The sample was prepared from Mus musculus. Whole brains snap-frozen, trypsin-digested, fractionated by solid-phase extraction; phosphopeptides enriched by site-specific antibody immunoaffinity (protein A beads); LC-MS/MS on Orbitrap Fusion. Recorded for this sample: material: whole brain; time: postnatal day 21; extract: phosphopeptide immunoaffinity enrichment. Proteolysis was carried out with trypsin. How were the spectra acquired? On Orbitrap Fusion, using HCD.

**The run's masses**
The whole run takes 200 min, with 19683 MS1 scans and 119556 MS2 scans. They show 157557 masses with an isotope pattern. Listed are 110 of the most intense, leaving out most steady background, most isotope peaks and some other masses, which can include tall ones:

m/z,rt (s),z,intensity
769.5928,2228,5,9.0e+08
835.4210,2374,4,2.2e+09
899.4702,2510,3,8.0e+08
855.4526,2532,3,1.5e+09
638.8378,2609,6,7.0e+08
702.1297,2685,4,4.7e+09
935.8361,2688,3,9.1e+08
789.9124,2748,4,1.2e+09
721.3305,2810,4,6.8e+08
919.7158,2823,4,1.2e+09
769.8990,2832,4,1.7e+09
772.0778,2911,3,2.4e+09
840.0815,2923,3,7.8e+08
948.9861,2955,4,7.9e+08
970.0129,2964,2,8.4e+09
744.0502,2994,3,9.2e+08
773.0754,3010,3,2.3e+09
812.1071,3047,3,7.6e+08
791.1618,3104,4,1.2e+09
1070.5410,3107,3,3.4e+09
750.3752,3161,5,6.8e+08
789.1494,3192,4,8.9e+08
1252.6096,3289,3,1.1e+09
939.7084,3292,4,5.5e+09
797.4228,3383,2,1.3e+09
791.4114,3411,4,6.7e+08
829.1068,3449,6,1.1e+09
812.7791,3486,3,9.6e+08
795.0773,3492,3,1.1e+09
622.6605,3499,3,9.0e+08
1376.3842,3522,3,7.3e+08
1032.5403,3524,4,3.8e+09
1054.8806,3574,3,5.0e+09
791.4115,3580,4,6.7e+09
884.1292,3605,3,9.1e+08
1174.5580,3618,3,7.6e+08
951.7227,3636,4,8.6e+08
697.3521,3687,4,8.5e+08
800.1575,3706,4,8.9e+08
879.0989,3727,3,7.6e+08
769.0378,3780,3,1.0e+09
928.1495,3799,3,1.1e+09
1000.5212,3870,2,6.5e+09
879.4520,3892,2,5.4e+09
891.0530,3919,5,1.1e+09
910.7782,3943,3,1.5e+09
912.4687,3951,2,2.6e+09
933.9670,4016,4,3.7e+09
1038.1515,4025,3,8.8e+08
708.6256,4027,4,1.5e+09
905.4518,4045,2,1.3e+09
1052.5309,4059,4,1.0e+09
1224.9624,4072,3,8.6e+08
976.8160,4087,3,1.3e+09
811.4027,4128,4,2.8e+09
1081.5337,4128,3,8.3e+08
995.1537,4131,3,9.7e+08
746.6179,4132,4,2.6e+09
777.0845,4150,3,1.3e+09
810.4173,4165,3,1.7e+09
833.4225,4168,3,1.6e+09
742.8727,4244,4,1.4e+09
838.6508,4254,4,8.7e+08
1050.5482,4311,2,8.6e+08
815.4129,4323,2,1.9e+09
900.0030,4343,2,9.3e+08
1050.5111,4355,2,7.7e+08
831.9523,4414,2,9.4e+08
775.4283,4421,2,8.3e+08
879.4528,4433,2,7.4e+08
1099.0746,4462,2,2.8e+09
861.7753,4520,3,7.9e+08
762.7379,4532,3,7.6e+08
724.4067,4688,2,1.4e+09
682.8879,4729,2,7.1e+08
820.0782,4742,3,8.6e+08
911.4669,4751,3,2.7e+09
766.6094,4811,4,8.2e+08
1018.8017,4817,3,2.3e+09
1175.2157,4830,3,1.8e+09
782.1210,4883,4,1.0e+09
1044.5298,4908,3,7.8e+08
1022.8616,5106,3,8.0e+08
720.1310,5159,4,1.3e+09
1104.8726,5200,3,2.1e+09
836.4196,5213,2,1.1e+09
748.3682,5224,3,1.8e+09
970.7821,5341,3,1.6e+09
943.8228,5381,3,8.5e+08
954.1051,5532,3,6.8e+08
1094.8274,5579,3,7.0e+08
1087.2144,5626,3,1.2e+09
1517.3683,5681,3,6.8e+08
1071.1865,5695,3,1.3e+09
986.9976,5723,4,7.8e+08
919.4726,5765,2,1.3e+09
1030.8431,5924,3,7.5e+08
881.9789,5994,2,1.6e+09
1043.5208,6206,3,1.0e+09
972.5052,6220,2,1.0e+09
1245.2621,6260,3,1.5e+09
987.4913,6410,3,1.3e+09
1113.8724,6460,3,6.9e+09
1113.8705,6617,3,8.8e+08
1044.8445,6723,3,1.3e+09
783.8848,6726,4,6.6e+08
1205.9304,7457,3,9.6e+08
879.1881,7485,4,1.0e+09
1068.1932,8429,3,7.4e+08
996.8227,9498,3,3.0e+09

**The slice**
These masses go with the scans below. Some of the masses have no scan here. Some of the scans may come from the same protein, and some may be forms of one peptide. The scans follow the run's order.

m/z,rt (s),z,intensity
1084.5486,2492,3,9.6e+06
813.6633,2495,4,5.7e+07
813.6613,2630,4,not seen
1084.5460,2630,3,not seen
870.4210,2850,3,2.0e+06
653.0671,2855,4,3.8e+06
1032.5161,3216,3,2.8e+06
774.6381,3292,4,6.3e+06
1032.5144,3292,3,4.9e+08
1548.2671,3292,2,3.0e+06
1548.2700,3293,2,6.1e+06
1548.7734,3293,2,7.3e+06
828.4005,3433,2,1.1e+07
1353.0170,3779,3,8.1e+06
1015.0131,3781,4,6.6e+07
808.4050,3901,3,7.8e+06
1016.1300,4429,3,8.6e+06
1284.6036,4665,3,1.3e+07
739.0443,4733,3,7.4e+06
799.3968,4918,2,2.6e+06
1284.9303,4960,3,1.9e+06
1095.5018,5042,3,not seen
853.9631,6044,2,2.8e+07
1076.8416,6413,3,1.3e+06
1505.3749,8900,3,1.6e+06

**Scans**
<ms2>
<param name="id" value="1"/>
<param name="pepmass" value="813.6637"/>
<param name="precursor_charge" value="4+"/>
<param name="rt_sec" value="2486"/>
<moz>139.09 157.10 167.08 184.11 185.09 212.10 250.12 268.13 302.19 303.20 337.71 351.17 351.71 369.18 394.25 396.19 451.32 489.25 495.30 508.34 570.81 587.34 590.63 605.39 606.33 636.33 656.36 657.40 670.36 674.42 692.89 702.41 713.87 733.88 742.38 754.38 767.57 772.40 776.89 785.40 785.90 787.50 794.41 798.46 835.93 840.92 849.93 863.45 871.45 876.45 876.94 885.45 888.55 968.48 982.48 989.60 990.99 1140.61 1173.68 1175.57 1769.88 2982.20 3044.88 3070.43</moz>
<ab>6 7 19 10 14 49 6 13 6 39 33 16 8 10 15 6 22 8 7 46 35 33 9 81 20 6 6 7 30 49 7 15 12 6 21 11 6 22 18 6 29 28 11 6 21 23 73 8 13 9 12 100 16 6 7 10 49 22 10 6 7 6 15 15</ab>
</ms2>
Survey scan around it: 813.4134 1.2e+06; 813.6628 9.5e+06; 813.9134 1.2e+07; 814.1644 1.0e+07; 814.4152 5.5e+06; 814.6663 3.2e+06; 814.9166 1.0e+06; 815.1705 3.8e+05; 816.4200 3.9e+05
Peak identities:
- 451.32: y1
- 508.34: y2
- 605.39: y3
- 303.20: y3 2+
- 772.40: y4
- 636.33: y9 2+
- 798.46: b4
- 1140.61: b7
- 570.81: b7 2+
- 606.33: b8 2+
- 670.36: b9 2+
- 713.87: b10 2+
- 742.38: b11 2+
- 785.90: b12 2+
- 849.93: b13 2+
- 1769.88: b14
- 885.45: b14 2+
- 590.63: b14 3+
- 990.99: b16 2+
- 674.42: y4-H3PO4
- 754.38: y4-H2O
- 337.71: y4-H3PO4 2+
- 787.50: y5-H3PO4
- 394.25: y5-H3PO4 2+
- 888.55: y6-H3PO4
- 989.60: y7-H3PO4
- 495.30: y7-H3PO4 2+
- 1173.68: y9-H3PO4
- 587.34: y9-H3PO4 2+
- 692.89: y11-H3PO4 2+
- 733.88: b11-NH3 2+
- 776.89: b12-H2O 2+
- 840.92: b13-H2O 2+
- 876.45: b14-H2O 2+
- 876.94: b14-NH3 2+
- 982.48: b16-NH3 2+
- 1175.57: b20-NH3 2+
- 157.10: internal-PS-CO
- 167.08: internal-PS-H2O
- 184.11: internal-PN-CO
- 185.09: internal-PS
- 212.10: internal-PN
- 396.19: internal-PNPS
Putative IDs:
- (tmtpro)-REHANIDAQSGSQAPNPSTTIS(ph)PGK(tmtpro) (confidence 99%)

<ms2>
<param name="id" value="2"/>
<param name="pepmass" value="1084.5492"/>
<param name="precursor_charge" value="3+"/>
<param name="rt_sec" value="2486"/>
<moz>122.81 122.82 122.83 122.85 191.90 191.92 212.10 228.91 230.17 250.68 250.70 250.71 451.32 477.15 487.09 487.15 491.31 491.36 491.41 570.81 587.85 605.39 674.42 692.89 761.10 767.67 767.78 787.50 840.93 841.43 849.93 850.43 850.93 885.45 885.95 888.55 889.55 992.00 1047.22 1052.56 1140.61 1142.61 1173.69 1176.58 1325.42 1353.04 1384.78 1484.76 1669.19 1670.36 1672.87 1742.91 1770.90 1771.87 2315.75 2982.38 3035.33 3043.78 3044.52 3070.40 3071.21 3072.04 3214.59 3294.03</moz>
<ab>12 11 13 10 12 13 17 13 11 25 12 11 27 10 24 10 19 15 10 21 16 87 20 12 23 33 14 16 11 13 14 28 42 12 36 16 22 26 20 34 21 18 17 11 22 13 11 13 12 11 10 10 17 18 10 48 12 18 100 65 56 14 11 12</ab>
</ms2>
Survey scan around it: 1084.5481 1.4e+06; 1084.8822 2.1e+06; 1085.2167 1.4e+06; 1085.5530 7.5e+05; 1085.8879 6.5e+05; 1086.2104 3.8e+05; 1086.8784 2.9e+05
The same neutral mass as scan 1, in a different charge state and at about the same time. The peaks in common include scan 1's b7, b7 2+, b13 2+, b14 2+, y1 and y3.
Peak identities:
- 451.32: y1
- 605.39: y3
- 841.43: y13 2+
- 1140.61: b7
- 570.81: b7 2+
- 849.93: b13 2+
- 885.45: b14 2+
- 491.31: y2-NH3
- 674.42: y4-H3PO4
- 787.50: y5-H3PO4
- 888.55: y6-H3PO4
- 1173.69: y9-H3PO4
- 1384.78: y11-H3PO4
- 692.89: y11-H3PO4 2+
- 840.93: b13-H2O 2+
- 850.43: b13 2+ isotope
- 850.93: b13 2+ 2nd isotope
Putative IDs:
- (tmtpro)-REHANIDAQSGSQAPNPSTTIS(ph)PGK(tmtpro) (confidence 90%)

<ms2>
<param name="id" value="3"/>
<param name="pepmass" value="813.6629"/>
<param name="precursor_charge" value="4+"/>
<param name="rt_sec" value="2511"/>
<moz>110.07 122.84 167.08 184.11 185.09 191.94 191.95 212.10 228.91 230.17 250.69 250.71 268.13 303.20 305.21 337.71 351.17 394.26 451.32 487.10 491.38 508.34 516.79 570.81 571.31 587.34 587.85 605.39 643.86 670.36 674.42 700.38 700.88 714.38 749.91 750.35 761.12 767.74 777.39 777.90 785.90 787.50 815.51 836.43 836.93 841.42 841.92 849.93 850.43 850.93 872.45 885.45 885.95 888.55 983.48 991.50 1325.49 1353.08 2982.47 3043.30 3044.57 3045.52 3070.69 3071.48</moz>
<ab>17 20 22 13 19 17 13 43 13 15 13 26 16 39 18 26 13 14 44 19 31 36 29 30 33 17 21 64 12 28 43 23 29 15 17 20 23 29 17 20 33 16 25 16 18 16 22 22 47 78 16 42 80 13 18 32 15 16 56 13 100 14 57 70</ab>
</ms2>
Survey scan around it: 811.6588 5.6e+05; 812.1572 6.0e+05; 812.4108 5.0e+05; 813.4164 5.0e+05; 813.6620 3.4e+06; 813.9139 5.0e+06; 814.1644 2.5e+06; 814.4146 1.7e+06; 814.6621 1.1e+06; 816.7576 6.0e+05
Same precursor as scan 1 and at about the same time. Recurring here: scan 1's b9 2+, b12 2+, b13 2+, b14 2+, y1, y2, y3 and y3 2+.
Peak identities:
- 451.32: y1
- 508.34: y2
- 605.39: y3
- 303.20: y3 2+
- 777.39: y12 2+
- 841.42: y13 2+
- 570.81: b7 2+
- 670.36: b9 2+
- 785.90: b12 2+
- 849.93: b13 2+
- 885.45: b14 2+
- 674.42: y4-H3PO4
- 337.71: y4-H3PO4 2+
- 787.50: y5-H3PO4
- 394.26: y5-H3PO4 2+
- 888.55: y6-H3PO4
- 587.34: y9-H3PO4 2+
- 110.07: immonium H
- 305.21: tag ion
- 571.31: b7 2+ isotope
- 587.85: y9-H3PO4 2+ isotope
- 777.90: y12 2+ isotope
- 841.92: y13 2+ isotope
- 885.95: b14 2+ isotope
Putative IDs:
- (tmtpro)-REHANIDAQSGSQAPNPSTTIS(ph)PGK(tmtpro) (confidence 99%)

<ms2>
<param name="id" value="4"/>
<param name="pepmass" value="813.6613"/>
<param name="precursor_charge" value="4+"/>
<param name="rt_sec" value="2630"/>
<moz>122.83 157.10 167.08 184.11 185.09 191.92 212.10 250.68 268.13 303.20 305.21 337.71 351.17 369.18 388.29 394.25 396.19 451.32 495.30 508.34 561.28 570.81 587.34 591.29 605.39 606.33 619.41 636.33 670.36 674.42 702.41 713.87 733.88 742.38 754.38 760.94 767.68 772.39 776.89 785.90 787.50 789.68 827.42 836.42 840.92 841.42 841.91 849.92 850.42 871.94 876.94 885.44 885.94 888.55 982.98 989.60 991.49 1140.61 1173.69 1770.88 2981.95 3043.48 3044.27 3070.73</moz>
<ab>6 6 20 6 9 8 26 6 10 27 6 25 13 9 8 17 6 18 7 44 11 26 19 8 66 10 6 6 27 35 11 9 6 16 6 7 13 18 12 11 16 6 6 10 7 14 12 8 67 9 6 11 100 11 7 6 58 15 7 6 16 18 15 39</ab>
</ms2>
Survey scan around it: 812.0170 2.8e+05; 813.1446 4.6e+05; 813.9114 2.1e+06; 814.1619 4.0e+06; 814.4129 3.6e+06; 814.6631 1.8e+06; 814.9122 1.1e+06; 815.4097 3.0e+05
The same precursor as scan 3, but 2 min later. The peaks in common include scan 3's b12 2+, b13 2+, b14 2+, y1, y2, y3, y3 2+ and y13 2+.
Peak identities:
- 451.32: y1
- 508.34: y2
- 605.39: y3
- 303.20: y3 2+
- 772.39: y4
- 636.33: y9 2+
- 841.42: y13 2+
- 1140.61: b7
- 570.81: b7 2+
- 606.33: b8 2+
- 670.36: b9 2+
- 713.87: b10 2+
- 742.38: b11 2+
- 785.90: b12 2+
- 849.92: b13 2+
- 885.44: b14 2+
- 827.42: b21 3+
- 674.42: y4-H3PO4
- 754.38: y4-H2O
- 337.71: y4-H3PO4 2+
- 787.50: y5-H3PO4
- 394.25: y5-H3PO4 2+
- 888.55: y6-H3PO4
- 989.60: y7-H3PO4
- 495.30: y7-H3PO4 2+
- 1173.69: y9-H3PO4
- 587.34: y9-H3PO4 2+
- 776.89: b12-H2O 2+
- 840.92: b13-H2O 2+
- 876.94: b14-NH3 2+
- 157.10: internal-PS-CO
- 167.08: internal-PS-H2O
- 184.11: internal-PN-CO
- 185.09: internal-PS
- 212.10: internal-PN
- 396.19: internal-PNPS
- 305.21: tag ion
Putative IDs:
- (tmtpro)-REHANIDAQSGSQAPNPSTTIS(ph)PGK(tmtpro) (confidence 99%)

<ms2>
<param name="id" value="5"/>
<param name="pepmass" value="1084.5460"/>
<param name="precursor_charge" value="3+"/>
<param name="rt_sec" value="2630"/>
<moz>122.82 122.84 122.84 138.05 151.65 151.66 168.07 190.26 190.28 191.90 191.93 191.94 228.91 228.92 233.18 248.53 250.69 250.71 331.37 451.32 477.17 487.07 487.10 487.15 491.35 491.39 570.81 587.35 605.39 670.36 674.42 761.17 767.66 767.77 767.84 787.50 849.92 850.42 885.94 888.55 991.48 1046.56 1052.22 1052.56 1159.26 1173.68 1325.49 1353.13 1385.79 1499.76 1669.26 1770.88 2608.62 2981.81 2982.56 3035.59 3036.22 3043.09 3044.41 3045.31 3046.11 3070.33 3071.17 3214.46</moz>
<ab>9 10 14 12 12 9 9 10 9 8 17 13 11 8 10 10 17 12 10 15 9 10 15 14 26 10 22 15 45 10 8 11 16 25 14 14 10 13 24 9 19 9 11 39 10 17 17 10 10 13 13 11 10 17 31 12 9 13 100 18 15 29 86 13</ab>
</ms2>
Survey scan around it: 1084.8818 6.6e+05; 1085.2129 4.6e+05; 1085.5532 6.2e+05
Same neutral mass as scan 4, at another charge and at about the same time. Shared peaks include scan 4's b7 2+, b9 2+, b13 2+, y1 and y3.
Peak identities:
- 451.32: y1
- 605.39: y3
- 570.81: b7 2+
- 670.36: b9 2+
- 849.92: b13 2+
- 674.42: y4-H3PO4
- 787.50: y5-H3PO4
- 888.55: y6-H3PO4
- 1173.68: y9-H3PO4
- 587.35: y9-H3PO4 2+
- 850.42: b13 2+ isotope
Putative IDs:
- (tmtpro)-REHANIDAQSGSQAPNPSTTIS(ph)PGK(tmtpro) (confidence 90%)

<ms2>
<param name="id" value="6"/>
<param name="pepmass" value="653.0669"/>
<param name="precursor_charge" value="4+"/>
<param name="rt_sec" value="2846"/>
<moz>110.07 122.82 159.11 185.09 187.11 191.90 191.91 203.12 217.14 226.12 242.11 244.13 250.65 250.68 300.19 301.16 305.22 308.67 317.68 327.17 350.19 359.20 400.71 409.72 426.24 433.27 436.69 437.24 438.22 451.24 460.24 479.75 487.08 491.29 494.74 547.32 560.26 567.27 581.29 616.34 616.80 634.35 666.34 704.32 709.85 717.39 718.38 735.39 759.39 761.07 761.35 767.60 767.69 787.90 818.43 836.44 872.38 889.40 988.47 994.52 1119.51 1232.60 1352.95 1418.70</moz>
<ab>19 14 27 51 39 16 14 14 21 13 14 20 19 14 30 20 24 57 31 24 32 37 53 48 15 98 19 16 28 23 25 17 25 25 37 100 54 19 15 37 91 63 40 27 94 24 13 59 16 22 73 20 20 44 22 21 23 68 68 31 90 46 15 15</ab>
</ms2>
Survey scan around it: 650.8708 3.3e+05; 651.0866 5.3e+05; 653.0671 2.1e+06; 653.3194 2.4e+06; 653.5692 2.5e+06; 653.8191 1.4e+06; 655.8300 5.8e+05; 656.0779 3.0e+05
Peak identities:
- 433.27: b1
- 547.32: b2
- 634.35: b3
- 735.39: b4
- 836.44: b5
- 994.52: b7
- 301.16: y3-H3PO4
- 438.22: y4-H3PO4
- 567.27: y5-H3PO4
- 704.32: y6-H3PO4
- 761.35: y7-H3PO4
- 889.40: y8-H3PO4
- 494.74: y9-H3PO4 2+
- 1119.51: y10-H3PO4
- 560.26: y10-H3PO4 2+
- 1232.60: y11-H3PO4
- 616.80: y11-H3PO4 2+
- 666.34: y12-H3PO4 2+
- 1418.70: y13-H3PO4
- 709.85: y13-H3PO4 2+
- 759.39: y14-H3PO4 2+
- 787.90: y15-H3PO4 2+
- 616.34: b3-H2O
- 717.39: b4-H2O
- 818.43: b5-H2O
- 159.11: internal-VS-CO
- 187.11: internal-VS
- 226.12: internal-GVS-H2O
- 244.13: internal-GVS
- 300.19: internal-SVI
- 110.07: immonium H
- 305.22: tag ion
Putative IDs:
- (tmtpro)-QNSTTTGVSVIMVQGHEHGS(ph)R (confidence 99%)

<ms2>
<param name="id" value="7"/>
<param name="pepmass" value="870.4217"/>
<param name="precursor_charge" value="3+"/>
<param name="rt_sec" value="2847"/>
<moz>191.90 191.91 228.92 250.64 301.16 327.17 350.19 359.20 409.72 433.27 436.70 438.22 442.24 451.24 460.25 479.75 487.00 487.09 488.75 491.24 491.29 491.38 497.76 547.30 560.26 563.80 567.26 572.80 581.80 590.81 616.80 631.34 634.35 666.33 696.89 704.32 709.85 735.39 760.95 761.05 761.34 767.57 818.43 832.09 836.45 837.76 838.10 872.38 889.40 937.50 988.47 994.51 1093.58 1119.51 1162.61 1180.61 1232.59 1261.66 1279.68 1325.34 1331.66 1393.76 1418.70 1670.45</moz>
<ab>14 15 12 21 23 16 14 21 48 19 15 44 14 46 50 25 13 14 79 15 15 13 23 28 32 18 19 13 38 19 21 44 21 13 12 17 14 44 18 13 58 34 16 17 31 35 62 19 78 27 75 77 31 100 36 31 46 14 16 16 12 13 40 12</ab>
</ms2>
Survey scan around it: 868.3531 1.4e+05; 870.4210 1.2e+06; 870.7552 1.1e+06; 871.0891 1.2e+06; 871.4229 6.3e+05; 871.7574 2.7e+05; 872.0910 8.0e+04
Same neutral mass as scan 6, at another charge and at about the same time. The peaks in common include that scan's b1, b3, b4, b5 and b7.
Peak identities:
- 433.27: b1
- 634.35: b3
- 735.39: b4
- 836.45: b5
- 937.50: b6
- 994.51: b7
- 1093.58: b8
- 1180.61: b9
- 1279.68: b10
- 301.16: y3-H3PO4
- 438.22: y4-H3PO4
- 567.26: y5-H3PO4
- 704.32: y6-H3PO4
- 761.34: y7-H3PO4
- 889.40: y8-H3PO4
- 1119.51: y10-H3PO4
- 560.26: y10-H3PO4 2+
- 1232.59: y11-H3PO4
- 616.80: y11-H3PO4 2+
- 1331.66: y12-H3PO4
- 666.33: y12-H3PO4 2+
- 1418.70: y13-H3PO4
- 709.85: y13-H3PO4 2+
- 818.43: b5-H2O
- 1162.61: b9-H2O
- 1261.66: b10-H2O
- 837.76: parent-H3PO4 3+
- 838.10: parent-H3PO4 3+ isotope
Putative IDs:
- (tmtpro)-QNSTTTGVSVIMVQGHEHGS(ph)R (confidence 99%)

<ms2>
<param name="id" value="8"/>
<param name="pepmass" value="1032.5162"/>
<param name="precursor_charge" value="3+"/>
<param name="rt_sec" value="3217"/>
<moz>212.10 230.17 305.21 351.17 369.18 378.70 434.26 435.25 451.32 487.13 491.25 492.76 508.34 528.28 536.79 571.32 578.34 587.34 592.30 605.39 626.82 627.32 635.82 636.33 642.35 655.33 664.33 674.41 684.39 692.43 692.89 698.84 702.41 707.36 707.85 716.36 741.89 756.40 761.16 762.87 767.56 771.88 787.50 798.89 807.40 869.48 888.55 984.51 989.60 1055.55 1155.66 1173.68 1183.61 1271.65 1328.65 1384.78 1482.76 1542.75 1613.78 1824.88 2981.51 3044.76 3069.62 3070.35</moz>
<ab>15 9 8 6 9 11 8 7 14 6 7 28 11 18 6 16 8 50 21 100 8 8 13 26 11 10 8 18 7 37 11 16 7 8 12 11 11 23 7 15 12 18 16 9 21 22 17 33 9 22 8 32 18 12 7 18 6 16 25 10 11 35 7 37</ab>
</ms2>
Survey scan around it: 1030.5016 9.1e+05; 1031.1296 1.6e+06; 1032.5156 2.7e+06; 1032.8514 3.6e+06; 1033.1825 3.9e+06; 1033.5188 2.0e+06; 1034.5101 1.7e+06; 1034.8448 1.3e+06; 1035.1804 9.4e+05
Against scan 4, this peptide measures about 156.09 Da lighter. The peaks in common include scan 4's y1, y2, y3 and y9 2+. Moved by the same mass, divided by the ion's charge: that scan's b7 to 984.51 (b6 here), b7 2+ to 492.76 (b6 2+ here), b8 2+ to 528.28 (b7 2+ here), b9 2+ to 592.30 (b8 2+ here), b10 2+ to 635.82 (b9 2+ here).
Peak identities:
- 451.32: y1
- 508.34: y2
- 605.39: y3
- 1271.65: y9
- 636.33: y9 2+
- 1482.76: y11
- 741.89: y11 2+
- 434.26: b1
- 571.32: b2
- 642.35: b3
- 756.40: b4
- 378.70: b4 2+
- 869.48: b5
- 435.25: b5 2+
- 984.51: b6
- 492.76: b6 2+
- 1055.55: b7
- 528.28: b7 2+
- 1183.61: b8
- 592.30: b8 2+
- 635.82: b9 2+
- 664.33: b10 2+
- 707.85: b11 2+
- 1542.75: b12
- 771.88: b12 2+
- 1613.78: b13
- 807.40: b13 2+
- 1824.88: b15
- 674.41: y4-H3PO4
- 787.50: y5-H3PO4
- 888.55: y6-H3PO4
- 989.60: y7-H3PO4
- 1173.68: y9-H3PO4
- 587.34: y9-H3PO4 2+
- 1384.78: y11-H3PO4
- 692.89: y11-H3PO4 2+
- 626.82: b9-H2O 2+
- 655.33: b10-H2O 2+
- 698.84: b11-H2O 2+
- 762.87: b12-H2O 2+
- 798.89: b13-NH3 2+
- 212.10: internal-PN
- 305.21: tag ion
- 627.32: b9-H2O 2+ isotope
Putative IDs:
- (tmtpro)-EHANIDAQSGSQAPNPSTTIS(ph)PGK(tmtpro) (confidence 85%)
- (tmtpro)-EHANIDAQSGSQAPNPSTT(ph)ISPGK(tmtpro) (confidence 15%)

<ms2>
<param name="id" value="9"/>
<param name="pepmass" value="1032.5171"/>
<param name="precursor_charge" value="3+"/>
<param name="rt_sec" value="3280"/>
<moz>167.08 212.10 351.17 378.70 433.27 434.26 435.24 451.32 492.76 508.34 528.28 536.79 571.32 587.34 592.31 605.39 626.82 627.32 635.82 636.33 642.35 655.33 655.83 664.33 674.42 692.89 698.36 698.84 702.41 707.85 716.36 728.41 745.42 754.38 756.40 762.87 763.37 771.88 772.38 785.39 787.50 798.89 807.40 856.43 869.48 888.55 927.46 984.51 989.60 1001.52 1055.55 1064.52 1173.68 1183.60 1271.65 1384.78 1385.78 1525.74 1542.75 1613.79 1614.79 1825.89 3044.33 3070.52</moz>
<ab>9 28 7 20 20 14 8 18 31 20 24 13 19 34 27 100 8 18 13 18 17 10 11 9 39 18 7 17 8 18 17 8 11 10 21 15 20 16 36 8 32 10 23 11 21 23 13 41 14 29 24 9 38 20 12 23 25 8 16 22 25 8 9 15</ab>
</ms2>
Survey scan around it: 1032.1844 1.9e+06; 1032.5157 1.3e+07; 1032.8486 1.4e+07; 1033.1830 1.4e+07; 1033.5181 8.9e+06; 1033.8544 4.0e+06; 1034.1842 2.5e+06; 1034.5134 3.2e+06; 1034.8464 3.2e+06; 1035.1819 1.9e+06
The same precursor as scan 8. Shared peaks include that scan's b12 2+, b13, b13 2+, y1, y2, y3, y9 and y9 2+.
Peak identities:
- 451.32: y1
- 508.34: y2
- 605.39: y3
- 1271.65: y9
- 636.33: y9 2+
- 1825.89: y15
- 434.26: b1
- 571.32: b2
- 642.35: b3
- 756.40: b4
- 378.70: b4 2+
- 869.48: b5
- 435.24: b5 2+
- 984.51: b6
- 492.76: b6 2+
- 1055.55: b7
- 528.28: b7 2+
- 1183.60: b8
- 592.31: b8 2+
- 635.82: b9 2+
- 664.33: b10 2+
- 707.85: b11 2+
- 1542.75: b12
- 771.88: b12 2+
- 1613.79: b13
- 807.40: b13 2+
- 674.42: y4-H3PO4
- 754.38: y4-H2O
- 787.50: y5-H3PO4
- 888.55: y6-H3PO4
- 989.60: y7-H3PO4
- 1173.68: y9-H3PO4
- 587.34: y9-H3PO4 2+
- 1384.78: y11-H3PO4
- 692.89: y11-H3PO4 2+
- 728.41: y12-H3PO4 2+
- 626.82: b9-H2O 2+
- 655.33: b10-H2O 2+
- 698.84: b11-H2O 2+
- 762.87: b12-H2O 2+
- 763.37: b12-NH3 2+
- 798.89: b13-NH3 2+
- 212.10: internal-PN
- 655.83: b10-H2O 2+ isotope
- 1385.78: y11-H3PO4 isotope
- 1614.79: b13 isotope
Putative IDs:
- (tmtpro)-EHANIDAQSGSQAPNPSTTIS(ph)PGK(tmtpro) (confidence 99%)

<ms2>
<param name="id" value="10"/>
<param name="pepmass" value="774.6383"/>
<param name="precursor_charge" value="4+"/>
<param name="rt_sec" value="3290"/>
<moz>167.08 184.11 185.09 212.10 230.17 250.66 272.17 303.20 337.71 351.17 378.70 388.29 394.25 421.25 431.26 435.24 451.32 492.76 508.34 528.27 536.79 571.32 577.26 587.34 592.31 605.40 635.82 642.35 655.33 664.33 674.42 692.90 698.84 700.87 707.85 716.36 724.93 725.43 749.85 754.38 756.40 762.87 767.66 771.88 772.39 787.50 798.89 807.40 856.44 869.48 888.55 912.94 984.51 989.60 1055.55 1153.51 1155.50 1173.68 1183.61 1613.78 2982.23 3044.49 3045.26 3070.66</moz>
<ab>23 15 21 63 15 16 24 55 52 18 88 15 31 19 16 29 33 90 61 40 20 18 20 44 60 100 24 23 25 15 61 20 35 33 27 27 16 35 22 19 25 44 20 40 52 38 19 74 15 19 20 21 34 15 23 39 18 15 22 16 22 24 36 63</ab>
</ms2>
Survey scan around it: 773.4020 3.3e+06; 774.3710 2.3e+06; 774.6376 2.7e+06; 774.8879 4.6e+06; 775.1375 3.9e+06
Same neutral mass as scan 8, in a different charge state. Shared peaks include that scan's b10 2+, b11 2+, b12 2+, b13, b13 2+, y1, y2 and y3.
Peak identities:
- 451.32: y1
- 508.34: y2
- 605.40: y3
- 303.20: y3 2+
- 772.39: y4
- 571.32: b2
- 642.35: b3
- 756.40: b4
- 378.70: b4 2+
- 869.48: b5
- 435.24: b5 2+
- 984.51: b6
- 492.76: b6 2+
- 1055.55: b7
- 528.27: b7 2+
- 1183.61: b8
- 592.31: b8 2+
- 635.82: b9 2+
- 664.33: b10 2+
- 707.85: b11 2+
- 771.88: b12 2+
- 1613.78: b13
- 807.40: b13 2+
- 912.94: b15 2+
- 674.42: y4-H3PO4
- 754.38: y4-H2O
- 337.71: y4-H3PO4 2+
- 787.50: y5-H3PO4
- 394.25: y5-H3PO4 2+
- 888.55: y6-H3PO4
- 989.60: y7-H3PO4
- 1173.68: y9-H3PO4
- 587.34: y9-H3PO4 2+
- 692.90: y11-H3PO4 2+
- 655.33: b10-H2O 2+
- 698.84: b11-H2O 2+
- 762.87: b12-H2O 2+
- 798.89: b13-NH3 2+
- 167.08: internal-PS-H2O
- 184.11: internal-PN-CO
- 185.09: internal-PS
- 212.10: internal-PN
Putative IDs:
- (tmtpro)-EHANIDAQSGSQAPNPSTTIS(ph)PGK(tmtpro) (confidence 99%)

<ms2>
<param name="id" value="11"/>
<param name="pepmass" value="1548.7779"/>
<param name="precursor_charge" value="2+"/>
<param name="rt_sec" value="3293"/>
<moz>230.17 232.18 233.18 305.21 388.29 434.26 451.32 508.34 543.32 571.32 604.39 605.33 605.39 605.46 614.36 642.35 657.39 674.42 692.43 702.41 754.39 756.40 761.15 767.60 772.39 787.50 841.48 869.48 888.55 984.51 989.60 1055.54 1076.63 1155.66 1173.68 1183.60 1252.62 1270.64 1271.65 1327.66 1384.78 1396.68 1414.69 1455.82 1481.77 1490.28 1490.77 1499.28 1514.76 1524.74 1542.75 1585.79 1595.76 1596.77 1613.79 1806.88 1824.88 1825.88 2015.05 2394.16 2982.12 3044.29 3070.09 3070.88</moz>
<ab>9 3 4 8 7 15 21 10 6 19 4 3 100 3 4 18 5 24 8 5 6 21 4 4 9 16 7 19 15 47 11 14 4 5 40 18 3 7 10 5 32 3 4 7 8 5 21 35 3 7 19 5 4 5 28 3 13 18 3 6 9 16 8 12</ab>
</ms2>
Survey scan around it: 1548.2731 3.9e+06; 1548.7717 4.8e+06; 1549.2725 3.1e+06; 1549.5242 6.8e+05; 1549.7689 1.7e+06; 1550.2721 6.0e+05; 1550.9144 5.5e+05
Peak identities:
- 451.32: y1
- 508.34: y2
- 605.39: y3
- 772.39: y4
- 1271.65: y9
- 434.26: b1
- 571.32: b2
- 642.35: b3
- 756.40: b4
- 869.48: b5
- 984.51: b6
- 1055.54: b7
- 1183.60: b8
- 1270.64: b9
- 1327.66: b10
- 1414.69: b11
- 1542.75: b12
- 1613.79: b13
- 1824.88: b15
- 674.42: y4-H3PO4
- 754.39: y4-H2O
- 787.50: y5-H3PO4
- 888.55: y6-H3PO4
- 989.60: y7-H3PO4
- 1076.63: y8-H3PO4
- 1173.68: y9-H3PO4
- 1384.78: y11-H3PO4
- 1455.82: y12-H3PO4
- 1252.62: b9-H2O
- 1396.68: b11-H2O
- 1524.74: b12-H2O
- 1595.76: b13-H2O
- 1596.77: b13-NH3
- 1806.88: b15-H2O
- 543.32: a2
- 614.36: a3
- 841.48: a5
- 1514.76: a12
- 1585.79: a13
- 1499.28: parent-H3PO4 2+
- 305.21: tag ion
- 1825.88: b15 isotope
Putative IDs:
- (tmtpro)-EHANIDAQSGSQAPNPSTTIS(ph)PGK(tmtpro) as its M+1 isotope (confidence 99%)

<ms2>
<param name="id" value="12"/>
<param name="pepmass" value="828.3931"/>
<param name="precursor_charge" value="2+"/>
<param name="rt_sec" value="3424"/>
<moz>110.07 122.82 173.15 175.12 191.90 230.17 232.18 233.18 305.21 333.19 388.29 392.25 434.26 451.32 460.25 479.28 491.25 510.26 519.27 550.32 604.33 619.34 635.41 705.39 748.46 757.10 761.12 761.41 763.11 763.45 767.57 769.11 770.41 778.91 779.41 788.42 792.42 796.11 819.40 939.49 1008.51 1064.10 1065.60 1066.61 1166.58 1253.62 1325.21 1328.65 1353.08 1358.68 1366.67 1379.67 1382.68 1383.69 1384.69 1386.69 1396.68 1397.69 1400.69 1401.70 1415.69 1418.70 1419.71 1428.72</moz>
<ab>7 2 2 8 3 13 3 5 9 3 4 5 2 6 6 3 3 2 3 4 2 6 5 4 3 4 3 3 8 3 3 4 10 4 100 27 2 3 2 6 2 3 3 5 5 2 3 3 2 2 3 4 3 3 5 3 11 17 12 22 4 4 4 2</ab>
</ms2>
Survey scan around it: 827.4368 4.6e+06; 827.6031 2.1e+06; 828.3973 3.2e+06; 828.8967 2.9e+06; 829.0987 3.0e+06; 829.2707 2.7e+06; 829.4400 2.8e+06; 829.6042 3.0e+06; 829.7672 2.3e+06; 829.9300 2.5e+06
Peak identities:
- 175.12: y1
- 333.19: y3
- 705.39: y7
- 792.42: y8
- 939.49: y9
- 392.25: b1
- 479.28: b2
- 550.32: b3
- 1008.51: y10-H3PO4
- 1166.58: y12-H3PO4
- 619.34: b4-H3PO4
- 779.41: parent-H3PO4 2+
- 819.40: parent-H2O 2+
- 305.21: tag ion
Putative IDs:
- (tmtpro)-SSAS(ph)FSTTAVSAR (confidence 90%)

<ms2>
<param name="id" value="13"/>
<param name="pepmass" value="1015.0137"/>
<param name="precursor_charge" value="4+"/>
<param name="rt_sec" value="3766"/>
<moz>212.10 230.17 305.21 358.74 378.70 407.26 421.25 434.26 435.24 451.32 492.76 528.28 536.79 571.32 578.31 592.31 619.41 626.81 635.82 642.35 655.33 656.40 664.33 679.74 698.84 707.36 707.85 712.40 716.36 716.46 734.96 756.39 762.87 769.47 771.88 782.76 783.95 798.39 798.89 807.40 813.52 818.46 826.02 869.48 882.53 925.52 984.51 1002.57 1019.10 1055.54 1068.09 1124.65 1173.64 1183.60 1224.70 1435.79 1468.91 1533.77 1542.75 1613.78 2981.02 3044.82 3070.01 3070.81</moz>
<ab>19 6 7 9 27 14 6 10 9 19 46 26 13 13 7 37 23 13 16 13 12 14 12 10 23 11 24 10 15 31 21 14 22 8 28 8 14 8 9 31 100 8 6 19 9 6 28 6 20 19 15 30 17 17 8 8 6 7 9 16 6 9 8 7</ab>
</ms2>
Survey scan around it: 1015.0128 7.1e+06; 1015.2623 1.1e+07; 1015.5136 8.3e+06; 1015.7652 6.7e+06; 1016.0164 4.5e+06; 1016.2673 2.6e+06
Relative to scan 9, this peptide measures about 961.50 Da heavier. The peaks in common include scan 9's b9 2+, b10 2+, b11 2+, b12, b12 2+, b13, b13 2+ and y1.
Peak identities:
- 451.32: y1
- 619.41: y3
- 716.46: y4
- 358.74: y4 2+
- 813.52: y5
- 407.26: y5 2+
- 783.95: y9 2+
- 434.26: b1
- 571.32: b2
- 642.35: b3
- 756.39: b4
- 378.70: b4 2+
- 869.48: b5
- 435.24: b5 2+
- 984.51: b6
- 492.76: b6 2+
- 1055.54: b7
- 528.28: b7 2+
- 1183.60: b8
- 592.31: b8 2+
- 635.82: b9 2+
- 664.33: b10 2+
- 707.85: b11 2+
- 1542.75: b12
- 771.88: b12 2+
- 1613.78: b13
- 807.40: b13 2+
- 882.53: y6-H3PO4
- 1468.91: y9-H3PO4
- 734.96: y9-H3PO4 2+
- 818.46: y10-H3PO4 2+
- 925.52: y12-H3PO4 2+
- 1068.09: y15-H3PO4 2+
- 1173.64: y17-H3PO4 2+
- 626.81: b9-H2O 2+
- 655.33: b10-H2O 2+
- 698.84: b11-H2O 2+
- 762.87: b12-H2O 2+
- 798.39: b13-H2O 2+
- 798.89: b13-NH3 2+
- 212.10: internal-PN
- 305.21: tag ion
Putative IDs:
- (tmtpro)-EHANIDAQSGSQAPNPSTTIS(ph)PGK(tmtpro)S(ph)PPPAK(tmtpro) (confidence 99%)

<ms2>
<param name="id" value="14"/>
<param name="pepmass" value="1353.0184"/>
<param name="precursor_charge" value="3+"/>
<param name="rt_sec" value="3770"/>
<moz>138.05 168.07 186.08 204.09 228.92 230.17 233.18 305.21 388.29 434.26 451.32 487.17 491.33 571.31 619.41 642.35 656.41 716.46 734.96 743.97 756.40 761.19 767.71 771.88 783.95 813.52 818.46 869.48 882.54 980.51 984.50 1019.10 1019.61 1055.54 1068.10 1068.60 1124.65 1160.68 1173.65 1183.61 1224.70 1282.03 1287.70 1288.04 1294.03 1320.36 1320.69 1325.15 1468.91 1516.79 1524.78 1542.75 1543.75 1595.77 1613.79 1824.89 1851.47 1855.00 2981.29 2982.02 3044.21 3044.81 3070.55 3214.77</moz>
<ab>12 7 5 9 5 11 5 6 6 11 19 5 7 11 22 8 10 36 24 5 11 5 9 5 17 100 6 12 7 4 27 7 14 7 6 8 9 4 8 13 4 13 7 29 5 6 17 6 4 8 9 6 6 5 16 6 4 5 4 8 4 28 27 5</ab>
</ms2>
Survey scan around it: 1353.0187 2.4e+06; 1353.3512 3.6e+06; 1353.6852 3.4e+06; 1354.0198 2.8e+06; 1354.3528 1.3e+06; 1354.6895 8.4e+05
The same neutral mass as scan 13, at another charge and at about the same time. Shared peaks include that scan's b12, b12 2+, b13, y1, y3, y4, y5 and y9 2+.
Peak identities:
- 451.32: y1
- 619.41: y3
- 716.46: y4
- 813.52: y5
- 980.51: y6
- 783.95: y9 2+
- 434.26: b1
- 571.31: b2
- 642.35: b3
- 756.40: b4
- 869.48: b5
- 984.50: b6
- 1055.54: b7
- 1183.61: b8
- 1542.75: b12
- 771.88: b12 2+
- 1613.79: b13
- 1824.89: b15
- 882.54: y6-H3PO4
- 1468.91: y9-H3PO4
- 734.96: y9-H3PO4 2+
- 818.46: y10-H3PO4 2+
- 1068.10: y15-H3PO4 2+
- 1173.65: y17-H3PO4 2+
- 1595.77: b13-H2O
- 1320.36: parent-H3PO4 3+
- 305.21: tag ion
- 1068.60: y15-H3PO4 2+ isotope
- 1320.69: parent-H3PO4 3+ isotope
- 1543.75: b12 isotope
Putative IDs:
- (tmtpro)-EHANIDAQSGSQAPNPSTTIS(ph)PGK(tmtpro)S(ph)PPPAK(tmtpro) (confidence 95%)

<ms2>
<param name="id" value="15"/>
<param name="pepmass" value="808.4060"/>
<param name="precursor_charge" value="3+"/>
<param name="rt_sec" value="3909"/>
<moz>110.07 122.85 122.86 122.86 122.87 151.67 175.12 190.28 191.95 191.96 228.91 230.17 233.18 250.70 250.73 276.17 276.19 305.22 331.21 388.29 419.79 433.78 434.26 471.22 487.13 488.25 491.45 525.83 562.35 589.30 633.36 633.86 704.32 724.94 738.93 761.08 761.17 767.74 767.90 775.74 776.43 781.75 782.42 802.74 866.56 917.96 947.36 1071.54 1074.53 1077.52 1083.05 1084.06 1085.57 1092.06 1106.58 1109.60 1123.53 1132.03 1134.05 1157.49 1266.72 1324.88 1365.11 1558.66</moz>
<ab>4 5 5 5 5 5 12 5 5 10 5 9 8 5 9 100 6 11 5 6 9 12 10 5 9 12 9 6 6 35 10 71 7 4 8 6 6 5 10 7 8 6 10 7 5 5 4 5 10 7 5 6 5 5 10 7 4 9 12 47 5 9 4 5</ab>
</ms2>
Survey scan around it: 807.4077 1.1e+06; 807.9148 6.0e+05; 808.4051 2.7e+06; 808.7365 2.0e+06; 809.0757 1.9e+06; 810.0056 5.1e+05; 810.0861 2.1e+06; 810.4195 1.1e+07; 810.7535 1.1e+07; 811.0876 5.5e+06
Peak identities:
- 175.12: y1
- 276.17: y2
- 488.25: y4
- 589.30: y5
- 704.32: y6
- 947.36: y7
- 1157.49: y9
- 434.26: b1
- 866.56: b2
- 433.78: b2 2+
- 525.83: b4 2+
- 1266.72: b6
- 633.86: b6 2+
- 738.93: b8 2+
- 917.96: b10 2+
- 1074.53: b13 2+
- 471.22: y4-NH3
- 775.74: parent-H3PO4 3+
- 305.22: tag ion
Putative IDs:
- (tmtpro)-EK(tmtpro)PSTDPLY(ph)DTPDTR (confidence 99%)

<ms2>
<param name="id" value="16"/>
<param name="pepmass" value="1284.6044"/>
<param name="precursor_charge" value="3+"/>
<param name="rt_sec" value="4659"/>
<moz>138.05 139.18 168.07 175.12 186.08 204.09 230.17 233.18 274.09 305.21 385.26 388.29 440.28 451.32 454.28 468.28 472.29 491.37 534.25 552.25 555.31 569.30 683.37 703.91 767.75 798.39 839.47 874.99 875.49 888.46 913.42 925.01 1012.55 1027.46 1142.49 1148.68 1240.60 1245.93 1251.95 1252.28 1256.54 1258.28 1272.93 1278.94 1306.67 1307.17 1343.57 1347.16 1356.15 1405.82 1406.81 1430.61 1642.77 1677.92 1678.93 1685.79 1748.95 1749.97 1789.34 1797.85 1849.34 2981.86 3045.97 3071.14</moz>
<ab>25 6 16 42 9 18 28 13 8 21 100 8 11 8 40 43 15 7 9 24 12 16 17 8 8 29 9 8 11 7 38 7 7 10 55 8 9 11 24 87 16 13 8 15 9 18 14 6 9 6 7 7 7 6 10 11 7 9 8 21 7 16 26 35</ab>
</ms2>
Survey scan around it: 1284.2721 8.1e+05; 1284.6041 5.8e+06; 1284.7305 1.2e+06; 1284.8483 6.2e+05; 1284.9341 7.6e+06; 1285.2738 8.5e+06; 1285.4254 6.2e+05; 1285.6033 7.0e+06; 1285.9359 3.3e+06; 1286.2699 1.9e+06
Peak identities:
- 175.12: y1
- 385.26: y3
- 552.25: y4
- 888.46: y13 2+
- 468.28: b1
- 555.31: b2
- 683.37: b3
- 798.39: b4
- 913.42: b5
- 1027.46: b6
- 1142.49: b7
- 1256.54: b9
- 1343.57: b10
- 1430.61: b11
- 454.28: y4-H3PO4
- 534.25: y4-H2O
- 569.30: y5-H3PO4
- 1148.68: y7-H3PO4
- 1405.82: y10-H3PO4
- 1677.92: y13-H3PO4
- 839.47: y13-H3PO4 2+
- 1748.95: y14-H3PO4
- 874.99: y14-H3PO4 2+
- 1306.67: y25-H3PO4 2+
- 440.28: a1
- 1278.94: parent-NH3 3+
- 305.21: tag ion
- 875.49: y14-H3PO4 2+ isotope
- 1307.17: y25-H3PO4 2+ isotope
- 1406.81: y10-H3PO4 isotope
- 1678.93: y13-H3PO4 isotope
- 1749.97: y14-H3PO4 isotope
Putative IDs:
- (tmtpro)-YSQDDNDGGSSSSGASSVAGSQGTVFK(tmtpro)DS(ph)PLR (confidence 99%)

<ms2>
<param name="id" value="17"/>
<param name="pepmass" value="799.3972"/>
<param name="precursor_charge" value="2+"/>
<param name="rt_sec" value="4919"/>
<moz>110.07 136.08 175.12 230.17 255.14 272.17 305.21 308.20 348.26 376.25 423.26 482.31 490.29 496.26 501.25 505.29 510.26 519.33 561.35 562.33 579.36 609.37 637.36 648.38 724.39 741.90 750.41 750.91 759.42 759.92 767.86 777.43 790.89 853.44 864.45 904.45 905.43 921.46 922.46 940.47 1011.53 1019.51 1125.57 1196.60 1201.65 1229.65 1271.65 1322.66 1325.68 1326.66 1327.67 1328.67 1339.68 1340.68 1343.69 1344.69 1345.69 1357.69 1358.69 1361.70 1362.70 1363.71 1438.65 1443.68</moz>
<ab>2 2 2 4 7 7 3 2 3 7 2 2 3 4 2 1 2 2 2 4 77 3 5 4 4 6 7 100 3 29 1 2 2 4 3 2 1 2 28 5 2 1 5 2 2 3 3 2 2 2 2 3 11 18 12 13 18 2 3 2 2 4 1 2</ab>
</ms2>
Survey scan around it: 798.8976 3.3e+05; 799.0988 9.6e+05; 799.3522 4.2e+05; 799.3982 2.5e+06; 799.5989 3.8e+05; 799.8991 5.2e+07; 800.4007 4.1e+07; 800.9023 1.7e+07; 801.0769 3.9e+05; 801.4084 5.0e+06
Peak identities:
- 175.12: y1
- 272.17: y2
- 1125.57: y10
- 255.14: y2-NH3
- 864.45: y8-H2O
- 790.89: parent-NH3 2+
Putative IDs:
- (ac)-M(ox)VPSRSGQRPDGPR (confidence 55%)

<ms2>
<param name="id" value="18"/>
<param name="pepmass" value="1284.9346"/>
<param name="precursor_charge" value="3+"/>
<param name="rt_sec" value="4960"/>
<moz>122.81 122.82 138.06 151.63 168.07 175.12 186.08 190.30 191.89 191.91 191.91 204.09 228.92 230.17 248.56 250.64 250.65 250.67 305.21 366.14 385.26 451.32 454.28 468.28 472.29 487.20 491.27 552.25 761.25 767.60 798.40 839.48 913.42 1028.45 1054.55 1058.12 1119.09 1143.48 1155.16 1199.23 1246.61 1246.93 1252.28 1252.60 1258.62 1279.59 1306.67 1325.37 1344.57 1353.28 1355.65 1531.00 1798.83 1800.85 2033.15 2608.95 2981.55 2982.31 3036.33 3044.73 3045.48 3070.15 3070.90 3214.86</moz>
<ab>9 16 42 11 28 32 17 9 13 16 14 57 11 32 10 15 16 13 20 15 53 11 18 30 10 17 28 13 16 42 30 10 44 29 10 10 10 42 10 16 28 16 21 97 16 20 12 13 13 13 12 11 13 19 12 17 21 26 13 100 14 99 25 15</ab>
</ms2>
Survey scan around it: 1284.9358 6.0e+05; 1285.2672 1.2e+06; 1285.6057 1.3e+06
Compared with scan 16, this peptide measures about 0.99 Da heavier. Shared peaks include that scan's b1, b4, b5, y1 and y3. Shifted by that mass: that scan's b6 to 1028.45, b7 to 1143.48.
Peak identities:
- 175.12: y1
- 385.26: y3
- 472.29: y4
- 1355.65: y25 2+
- 468.28: b1
- 798.40: b4
- 913.42: b5
- 1028.45: b6
- 1143.48: b7
- 454.28: y4-H2O
- 1119.09: y20-H2O 2+
- 1306.67: y25-H3PO4 2+
- 1252.28: parent-H3PO4 3+
- 305.21: tag ion
Putative IDs:
- (tmtpro)-YSQDDN(deam)DGGS(ph)SSSGASSVAGSQGTVFK(tmtpro)DSPLR (confidence 65%)
- (tmtpro)-YSQDDNDGGSSSSGASSVAGSQGTVFK(tmtpro)DS(ph)PLR as its M+1 isotope (confidence 25%)

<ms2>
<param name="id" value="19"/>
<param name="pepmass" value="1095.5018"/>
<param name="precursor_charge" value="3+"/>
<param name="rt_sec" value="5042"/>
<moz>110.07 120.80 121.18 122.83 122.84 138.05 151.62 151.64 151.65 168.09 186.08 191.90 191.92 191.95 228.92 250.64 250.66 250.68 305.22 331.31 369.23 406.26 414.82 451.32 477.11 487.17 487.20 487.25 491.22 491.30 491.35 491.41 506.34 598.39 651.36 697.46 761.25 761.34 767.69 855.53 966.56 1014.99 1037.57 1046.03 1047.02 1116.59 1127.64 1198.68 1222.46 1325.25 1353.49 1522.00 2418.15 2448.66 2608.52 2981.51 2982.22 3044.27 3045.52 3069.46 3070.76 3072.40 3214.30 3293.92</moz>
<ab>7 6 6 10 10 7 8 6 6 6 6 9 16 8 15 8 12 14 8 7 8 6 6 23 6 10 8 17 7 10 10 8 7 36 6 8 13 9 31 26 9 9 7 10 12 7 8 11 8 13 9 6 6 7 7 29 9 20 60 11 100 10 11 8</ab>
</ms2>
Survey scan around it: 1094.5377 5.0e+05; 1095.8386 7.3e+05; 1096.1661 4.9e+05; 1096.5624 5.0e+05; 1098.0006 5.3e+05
Peak identities:
- 451.32: y1
- 598.39: y2
- 697.46: y3
- 855.53: y5
- 1127.64: y8
- 1198.68: y9
- 1222.46: b7
- 966.56: y6-NH3
- 305.22: tag ion
Putative IDs:
- (tmtpro)-YS(ph)QDDNDGGSSSSGASSVAGSQGTVFK(tmtpro) as its M+1 isotope (confidence 65%)
- (tmtpro)-Y(ph)SQDDNDGGSSSSGASSVAGSQGTVFK(tmtpro) as its M+1 isotope (confidence 10%)

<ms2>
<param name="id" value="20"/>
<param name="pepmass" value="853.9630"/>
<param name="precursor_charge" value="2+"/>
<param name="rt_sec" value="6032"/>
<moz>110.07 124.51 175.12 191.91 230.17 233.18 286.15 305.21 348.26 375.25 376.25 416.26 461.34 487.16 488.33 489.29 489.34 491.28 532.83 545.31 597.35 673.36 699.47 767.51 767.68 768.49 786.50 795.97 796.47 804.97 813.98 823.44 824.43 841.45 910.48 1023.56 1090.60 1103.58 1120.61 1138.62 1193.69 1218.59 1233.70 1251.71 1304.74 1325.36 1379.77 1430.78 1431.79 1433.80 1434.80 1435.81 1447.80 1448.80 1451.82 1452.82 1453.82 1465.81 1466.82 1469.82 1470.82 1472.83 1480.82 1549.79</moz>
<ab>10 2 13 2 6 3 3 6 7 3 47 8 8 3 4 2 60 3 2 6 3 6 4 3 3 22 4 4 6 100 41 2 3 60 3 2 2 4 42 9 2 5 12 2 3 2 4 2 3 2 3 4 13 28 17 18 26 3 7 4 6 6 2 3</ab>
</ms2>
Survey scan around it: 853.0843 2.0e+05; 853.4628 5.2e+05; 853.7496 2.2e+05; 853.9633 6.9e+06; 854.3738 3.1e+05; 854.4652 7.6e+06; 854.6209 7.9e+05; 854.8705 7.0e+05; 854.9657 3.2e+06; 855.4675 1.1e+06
Peak identities:
- 175.12: y1
- 416.26: y3
- 545.31: y4
- 673.36: y5
- 841.45: y7
- 1218.59: y10
- 376.25: b1
- 489.34: b2
- 699.47: b4
- 286.15: y2-NH3
- 823.44: y7-H2O
- 824.43: y7-NH3
- 910.48: y8-H3PO4
- 1023.56: y9-H3PO4
- 1120.61: y10-H3PO4
- 1233.70: y11-H3PO4
- 768.49: b5-H3PO4
- 1193.69: b9-H3PO4
- 348.26: a1
- 461.34: a2
- 804.97: parent-H3PO4 2+
- 305.21: tag ion
Putative IDs:
- (tmtpro)-ALPLS(ph)PAQELQR (confidence 99%)

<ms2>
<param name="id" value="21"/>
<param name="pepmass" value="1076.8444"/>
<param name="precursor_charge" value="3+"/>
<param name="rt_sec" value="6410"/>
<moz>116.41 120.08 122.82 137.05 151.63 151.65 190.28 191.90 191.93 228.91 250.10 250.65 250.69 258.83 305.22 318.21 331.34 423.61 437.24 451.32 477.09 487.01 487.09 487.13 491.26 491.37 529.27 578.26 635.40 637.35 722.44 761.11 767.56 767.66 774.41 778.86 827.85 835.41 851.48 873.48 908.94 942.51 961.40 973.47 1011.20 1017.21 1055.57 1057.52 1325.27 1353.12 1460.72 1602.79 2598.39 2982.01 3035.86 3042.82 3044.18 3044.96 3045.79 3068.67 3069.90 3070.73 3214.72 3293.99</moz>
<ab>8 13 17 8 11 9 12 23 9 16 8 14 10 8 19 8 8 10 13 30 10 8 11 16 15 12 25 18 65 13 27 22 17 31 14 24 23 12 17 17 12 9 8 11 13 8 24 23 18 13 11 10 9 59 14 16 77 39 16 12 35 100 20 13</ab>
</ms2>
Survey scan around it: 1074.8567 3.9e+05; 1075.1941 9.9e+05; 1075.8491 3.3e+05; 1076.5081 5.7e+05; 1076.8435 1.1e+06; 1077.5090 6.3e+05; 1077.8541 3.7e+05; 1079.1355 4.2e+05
Peak identities:
- 451.32: y1
- 635.40: y3
- 318.21: y3 2+
- 722.44: y4
- 851.48: y5
- 1055.57: y7
- 1460.72: y10
- 637.35: b4
- 774.41: b5
- 873.48: b6
- 437.24: b6 2+
- 578.26: b8 2+
- 827.85: b13 2+
- 491.26: y6-NH3 2+
- 942.51: b7-H3PO4
- 1057.52: b8-H3PO4
- 529.27: b8-H3PO4 2+
- 778.86: b13-H3PO4 2+
- 835.41: b14-H3PO4 2+
- 908.94: b15-H3PO4 2+
- 973.47: b16-H3PO4 2+
- 120.08: immonium F
- 305.22: tag ion
Putative IDs:
- (tmtpro)-SSASHVS(ph)DPTADDIFEEGFESPSK(tmtpro) as its M+1 isotope (confidence 99%)

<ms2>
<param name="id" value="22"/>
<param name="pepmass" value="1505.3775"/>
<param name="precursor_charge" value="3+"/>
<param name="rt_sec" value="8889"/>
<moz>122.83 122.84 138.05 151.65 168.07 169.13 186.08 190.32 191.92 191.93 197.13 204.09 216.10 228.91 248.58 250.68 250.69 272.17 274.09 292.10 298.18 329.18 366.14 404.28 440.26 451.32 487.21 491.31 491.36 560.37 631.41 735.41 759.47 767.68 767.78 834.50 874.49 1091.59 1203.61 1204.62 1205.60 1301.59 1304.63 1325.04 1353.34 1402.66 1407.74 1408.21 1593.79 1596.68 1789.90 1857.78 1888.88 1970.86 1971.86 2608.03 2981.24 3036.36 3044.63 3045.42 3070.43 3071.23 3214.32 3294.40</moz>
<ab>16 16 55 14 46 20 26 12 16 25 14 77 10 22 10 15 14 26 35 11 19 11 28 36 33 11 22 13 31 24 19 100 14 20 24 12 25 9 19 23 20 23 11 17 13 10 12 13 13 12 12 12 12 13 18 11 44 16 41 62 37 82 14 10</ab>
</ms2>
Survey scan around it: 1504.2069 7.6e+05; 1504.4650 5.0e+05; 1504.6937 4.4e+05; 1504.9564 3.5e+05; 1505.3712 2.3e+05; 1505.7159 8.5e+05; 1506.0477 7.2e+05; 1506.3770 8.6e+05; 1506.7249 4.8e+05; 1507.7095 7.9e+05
Peak identities:
- 272.17: y2
- 440.26: y4
- 735.41: y7
- 1301.59: y12
- 404.28: b1
- 560.37: b3
- 631.41: b4
- 759.47: b5
- 874.49: b6
- 1205.60: b9
- 1857.78: b14
- 1970.86: b15
- 1203.61: y12-H3PO4
- 1593.79: y16-H3PO4
- 1789.90: y18-H3PO4
- 298.18: internal-TPV
- 329.18: internal-ISQ
- 1204.62: y12-H3PO4 isotope
- 1971.86: b15 isotope
Putative IDs:
- (tmtpro)-VGVAQDTDDC(cam)DDFDISQLNLTPVTSTTPSTNS(ph)PPTPAPR (confidence 70%)
- (tmtpro)-VGVAQDTDDC(cam)DDFDISQLNLTPVTSTTPS(ph)TNSPPTPAPR (confidence 10%)
- (tmtpro)-VGVAQDTDDC(cam)DDFDISQLNLTPVTSTTPST(ph)NSPPTPAPR (confidence 10%)

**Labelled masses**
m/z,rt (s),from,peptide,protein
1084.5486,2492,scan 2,(tmtpro)-REHANIDAQSGSQAPNPSTTIS(ph)PGK(tmtpro),Sirt2
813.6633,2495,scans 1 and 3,(tmtpro)-REHANIDAQSGSQAPNPSTTIS(ph)PGK(tmtpro),Sirt2
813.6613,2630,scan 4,(tmtpro)-REHANIDAQSGSQAPNPSTTIS(ph)PGK(tmtpro),Sirt2
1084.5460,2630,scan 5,(tmtpro)-REHANIDAQSGSQAPNPSTTIS(ph)PGK(tmtpro),Sirt2
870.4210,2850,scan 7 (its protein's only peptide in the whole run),(tmtpro)-QNSTTTGVSVIMVQGHEHGS(ph)R,Dclk2 (rests on one peptide)
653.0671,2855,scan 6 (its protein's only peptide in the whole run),(tmtpro)-QNSTTTGVSVIMVQGHEHGS(ph)R,Dclk2 (rests on one peptide)
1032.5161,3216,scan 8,(tmtpro)-EHANIDAQSGSQAPNPSTTIS(ph)PGK(tmtpro) (site uncertain),Sirt2
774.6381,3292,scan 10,(tmtpro)-EHANIDAQSGSQAPNPSTTIS(ph)PGK(tmtpro),Sirt2
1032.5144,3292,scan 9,(tmtpro)-EHANIDAQSGSQAPNPSTTIS(ph)PGK(tmtpro),Sirt2
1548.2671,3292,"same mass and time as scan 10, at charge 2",(tmtpro)-EHANIDAQSGSQAPNPSTTIS(ph)PGK(tmtpro),Sirt2
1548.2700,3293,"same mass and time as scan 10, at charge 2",(tmtpro)-EHANIDAQSGSQAPNPSTTIS(ph)PGK(tmtpro),Sirt2
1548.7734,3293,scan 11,(tmtpro)-EHANIDAQSGSQAPNPSTTIS(ph)PGK(tmtpro) as its M+1 isotope,Sirt2
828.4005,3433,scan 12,(tmtpro)-SSAS(ph)FSTTAVSAR,Stxbp1 (or a close relative)
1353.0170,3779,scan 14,(tmtpro)-EHANIDAQSGSQAPNPSTTIS(ph)PGK(tmtpro)S(ph)PPPAK(tmtpro),Sirt2
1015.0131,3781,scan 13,(tmtpro)-EHANIDAQSGSQAPNPSTTIS(ph)PGK(tmtpro)S(ph)PPPAK(tmtpro),Sirt2
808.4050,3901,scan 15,(tmtpro)-EK(tmtpro)PSTDPLY(ph)DTPDTR,Rin1
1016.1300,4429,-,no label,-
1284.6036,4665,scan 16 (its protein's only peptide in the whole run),(tmtpro)-YSQDDNDGGSSSSGASSVAGSQGTVFK(tmtpro)DS(ph)PLR,Sun2 (rests on one peptide)
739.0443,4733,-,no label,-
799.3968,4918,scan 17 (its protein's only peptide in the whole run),(ac)-M(ox)VPSRSGQRPDGPR (uncertain),"Uncharacterized protein C5orf47 homolog (Q24JP4), if the peptide is right (rests on one peptide)"
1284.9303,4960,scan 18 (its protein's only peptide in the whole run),(tmtpro)-YSQDDN(deam)DGGS(ph)SSSGASSVAGSQGTVFK(tmtpro)DSPLR (modification uncertain),Sun2 (rests on one peptide)
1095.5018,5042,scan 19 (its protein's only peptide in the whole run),(tmtpro)-YS(ph)QDDNDGGSSSSGASSVAGSQGTVFK(tmtpro) as its M+1 isotope (uncertain),"Sun2, if the peptide is right (rests on one peptide)"
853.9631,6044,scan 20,(tmtpro)-ALPLS(ph)PAQELQR,Rin1
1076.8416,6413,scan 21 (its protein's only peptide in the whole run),(tmtpro)-SSASHVS(ph)DPTADDIFEEGFESPSK(tmtpro) as its M+1 isotope,Dab1 (rests on one peptide)
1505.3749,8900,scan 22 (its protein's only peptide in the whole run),(tmtpro)-VGVAQDTDDC(cam)DDFDISQLNLTPVTSTTPSTNS(ph)PPTPAPR (site uncertain),Dab1 (rests on one peptide)

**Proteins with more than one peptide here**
- Scans 1, 2, 3, 4, 5, 8, 9, 10, 11, 13 and 14: 3 peptides of NAD-dependent protein deacetylase sirtuin-2 (Sirt2, Q8VDQ8). These scans cover residues 347-377 of its 389 residues.
- Scans 15 and 20: 2 peptides of Ras and Rab interactor 1 (Rin1, Q921Q7). These scans cover residues 27-41 and 586-597 of its 763 residues.
- Scans 21 and 22: 2 peptides of Disabled homolog 1 (Dab1, P97318). These scans cover residues 483-521 and 528-551 of its 588 residues.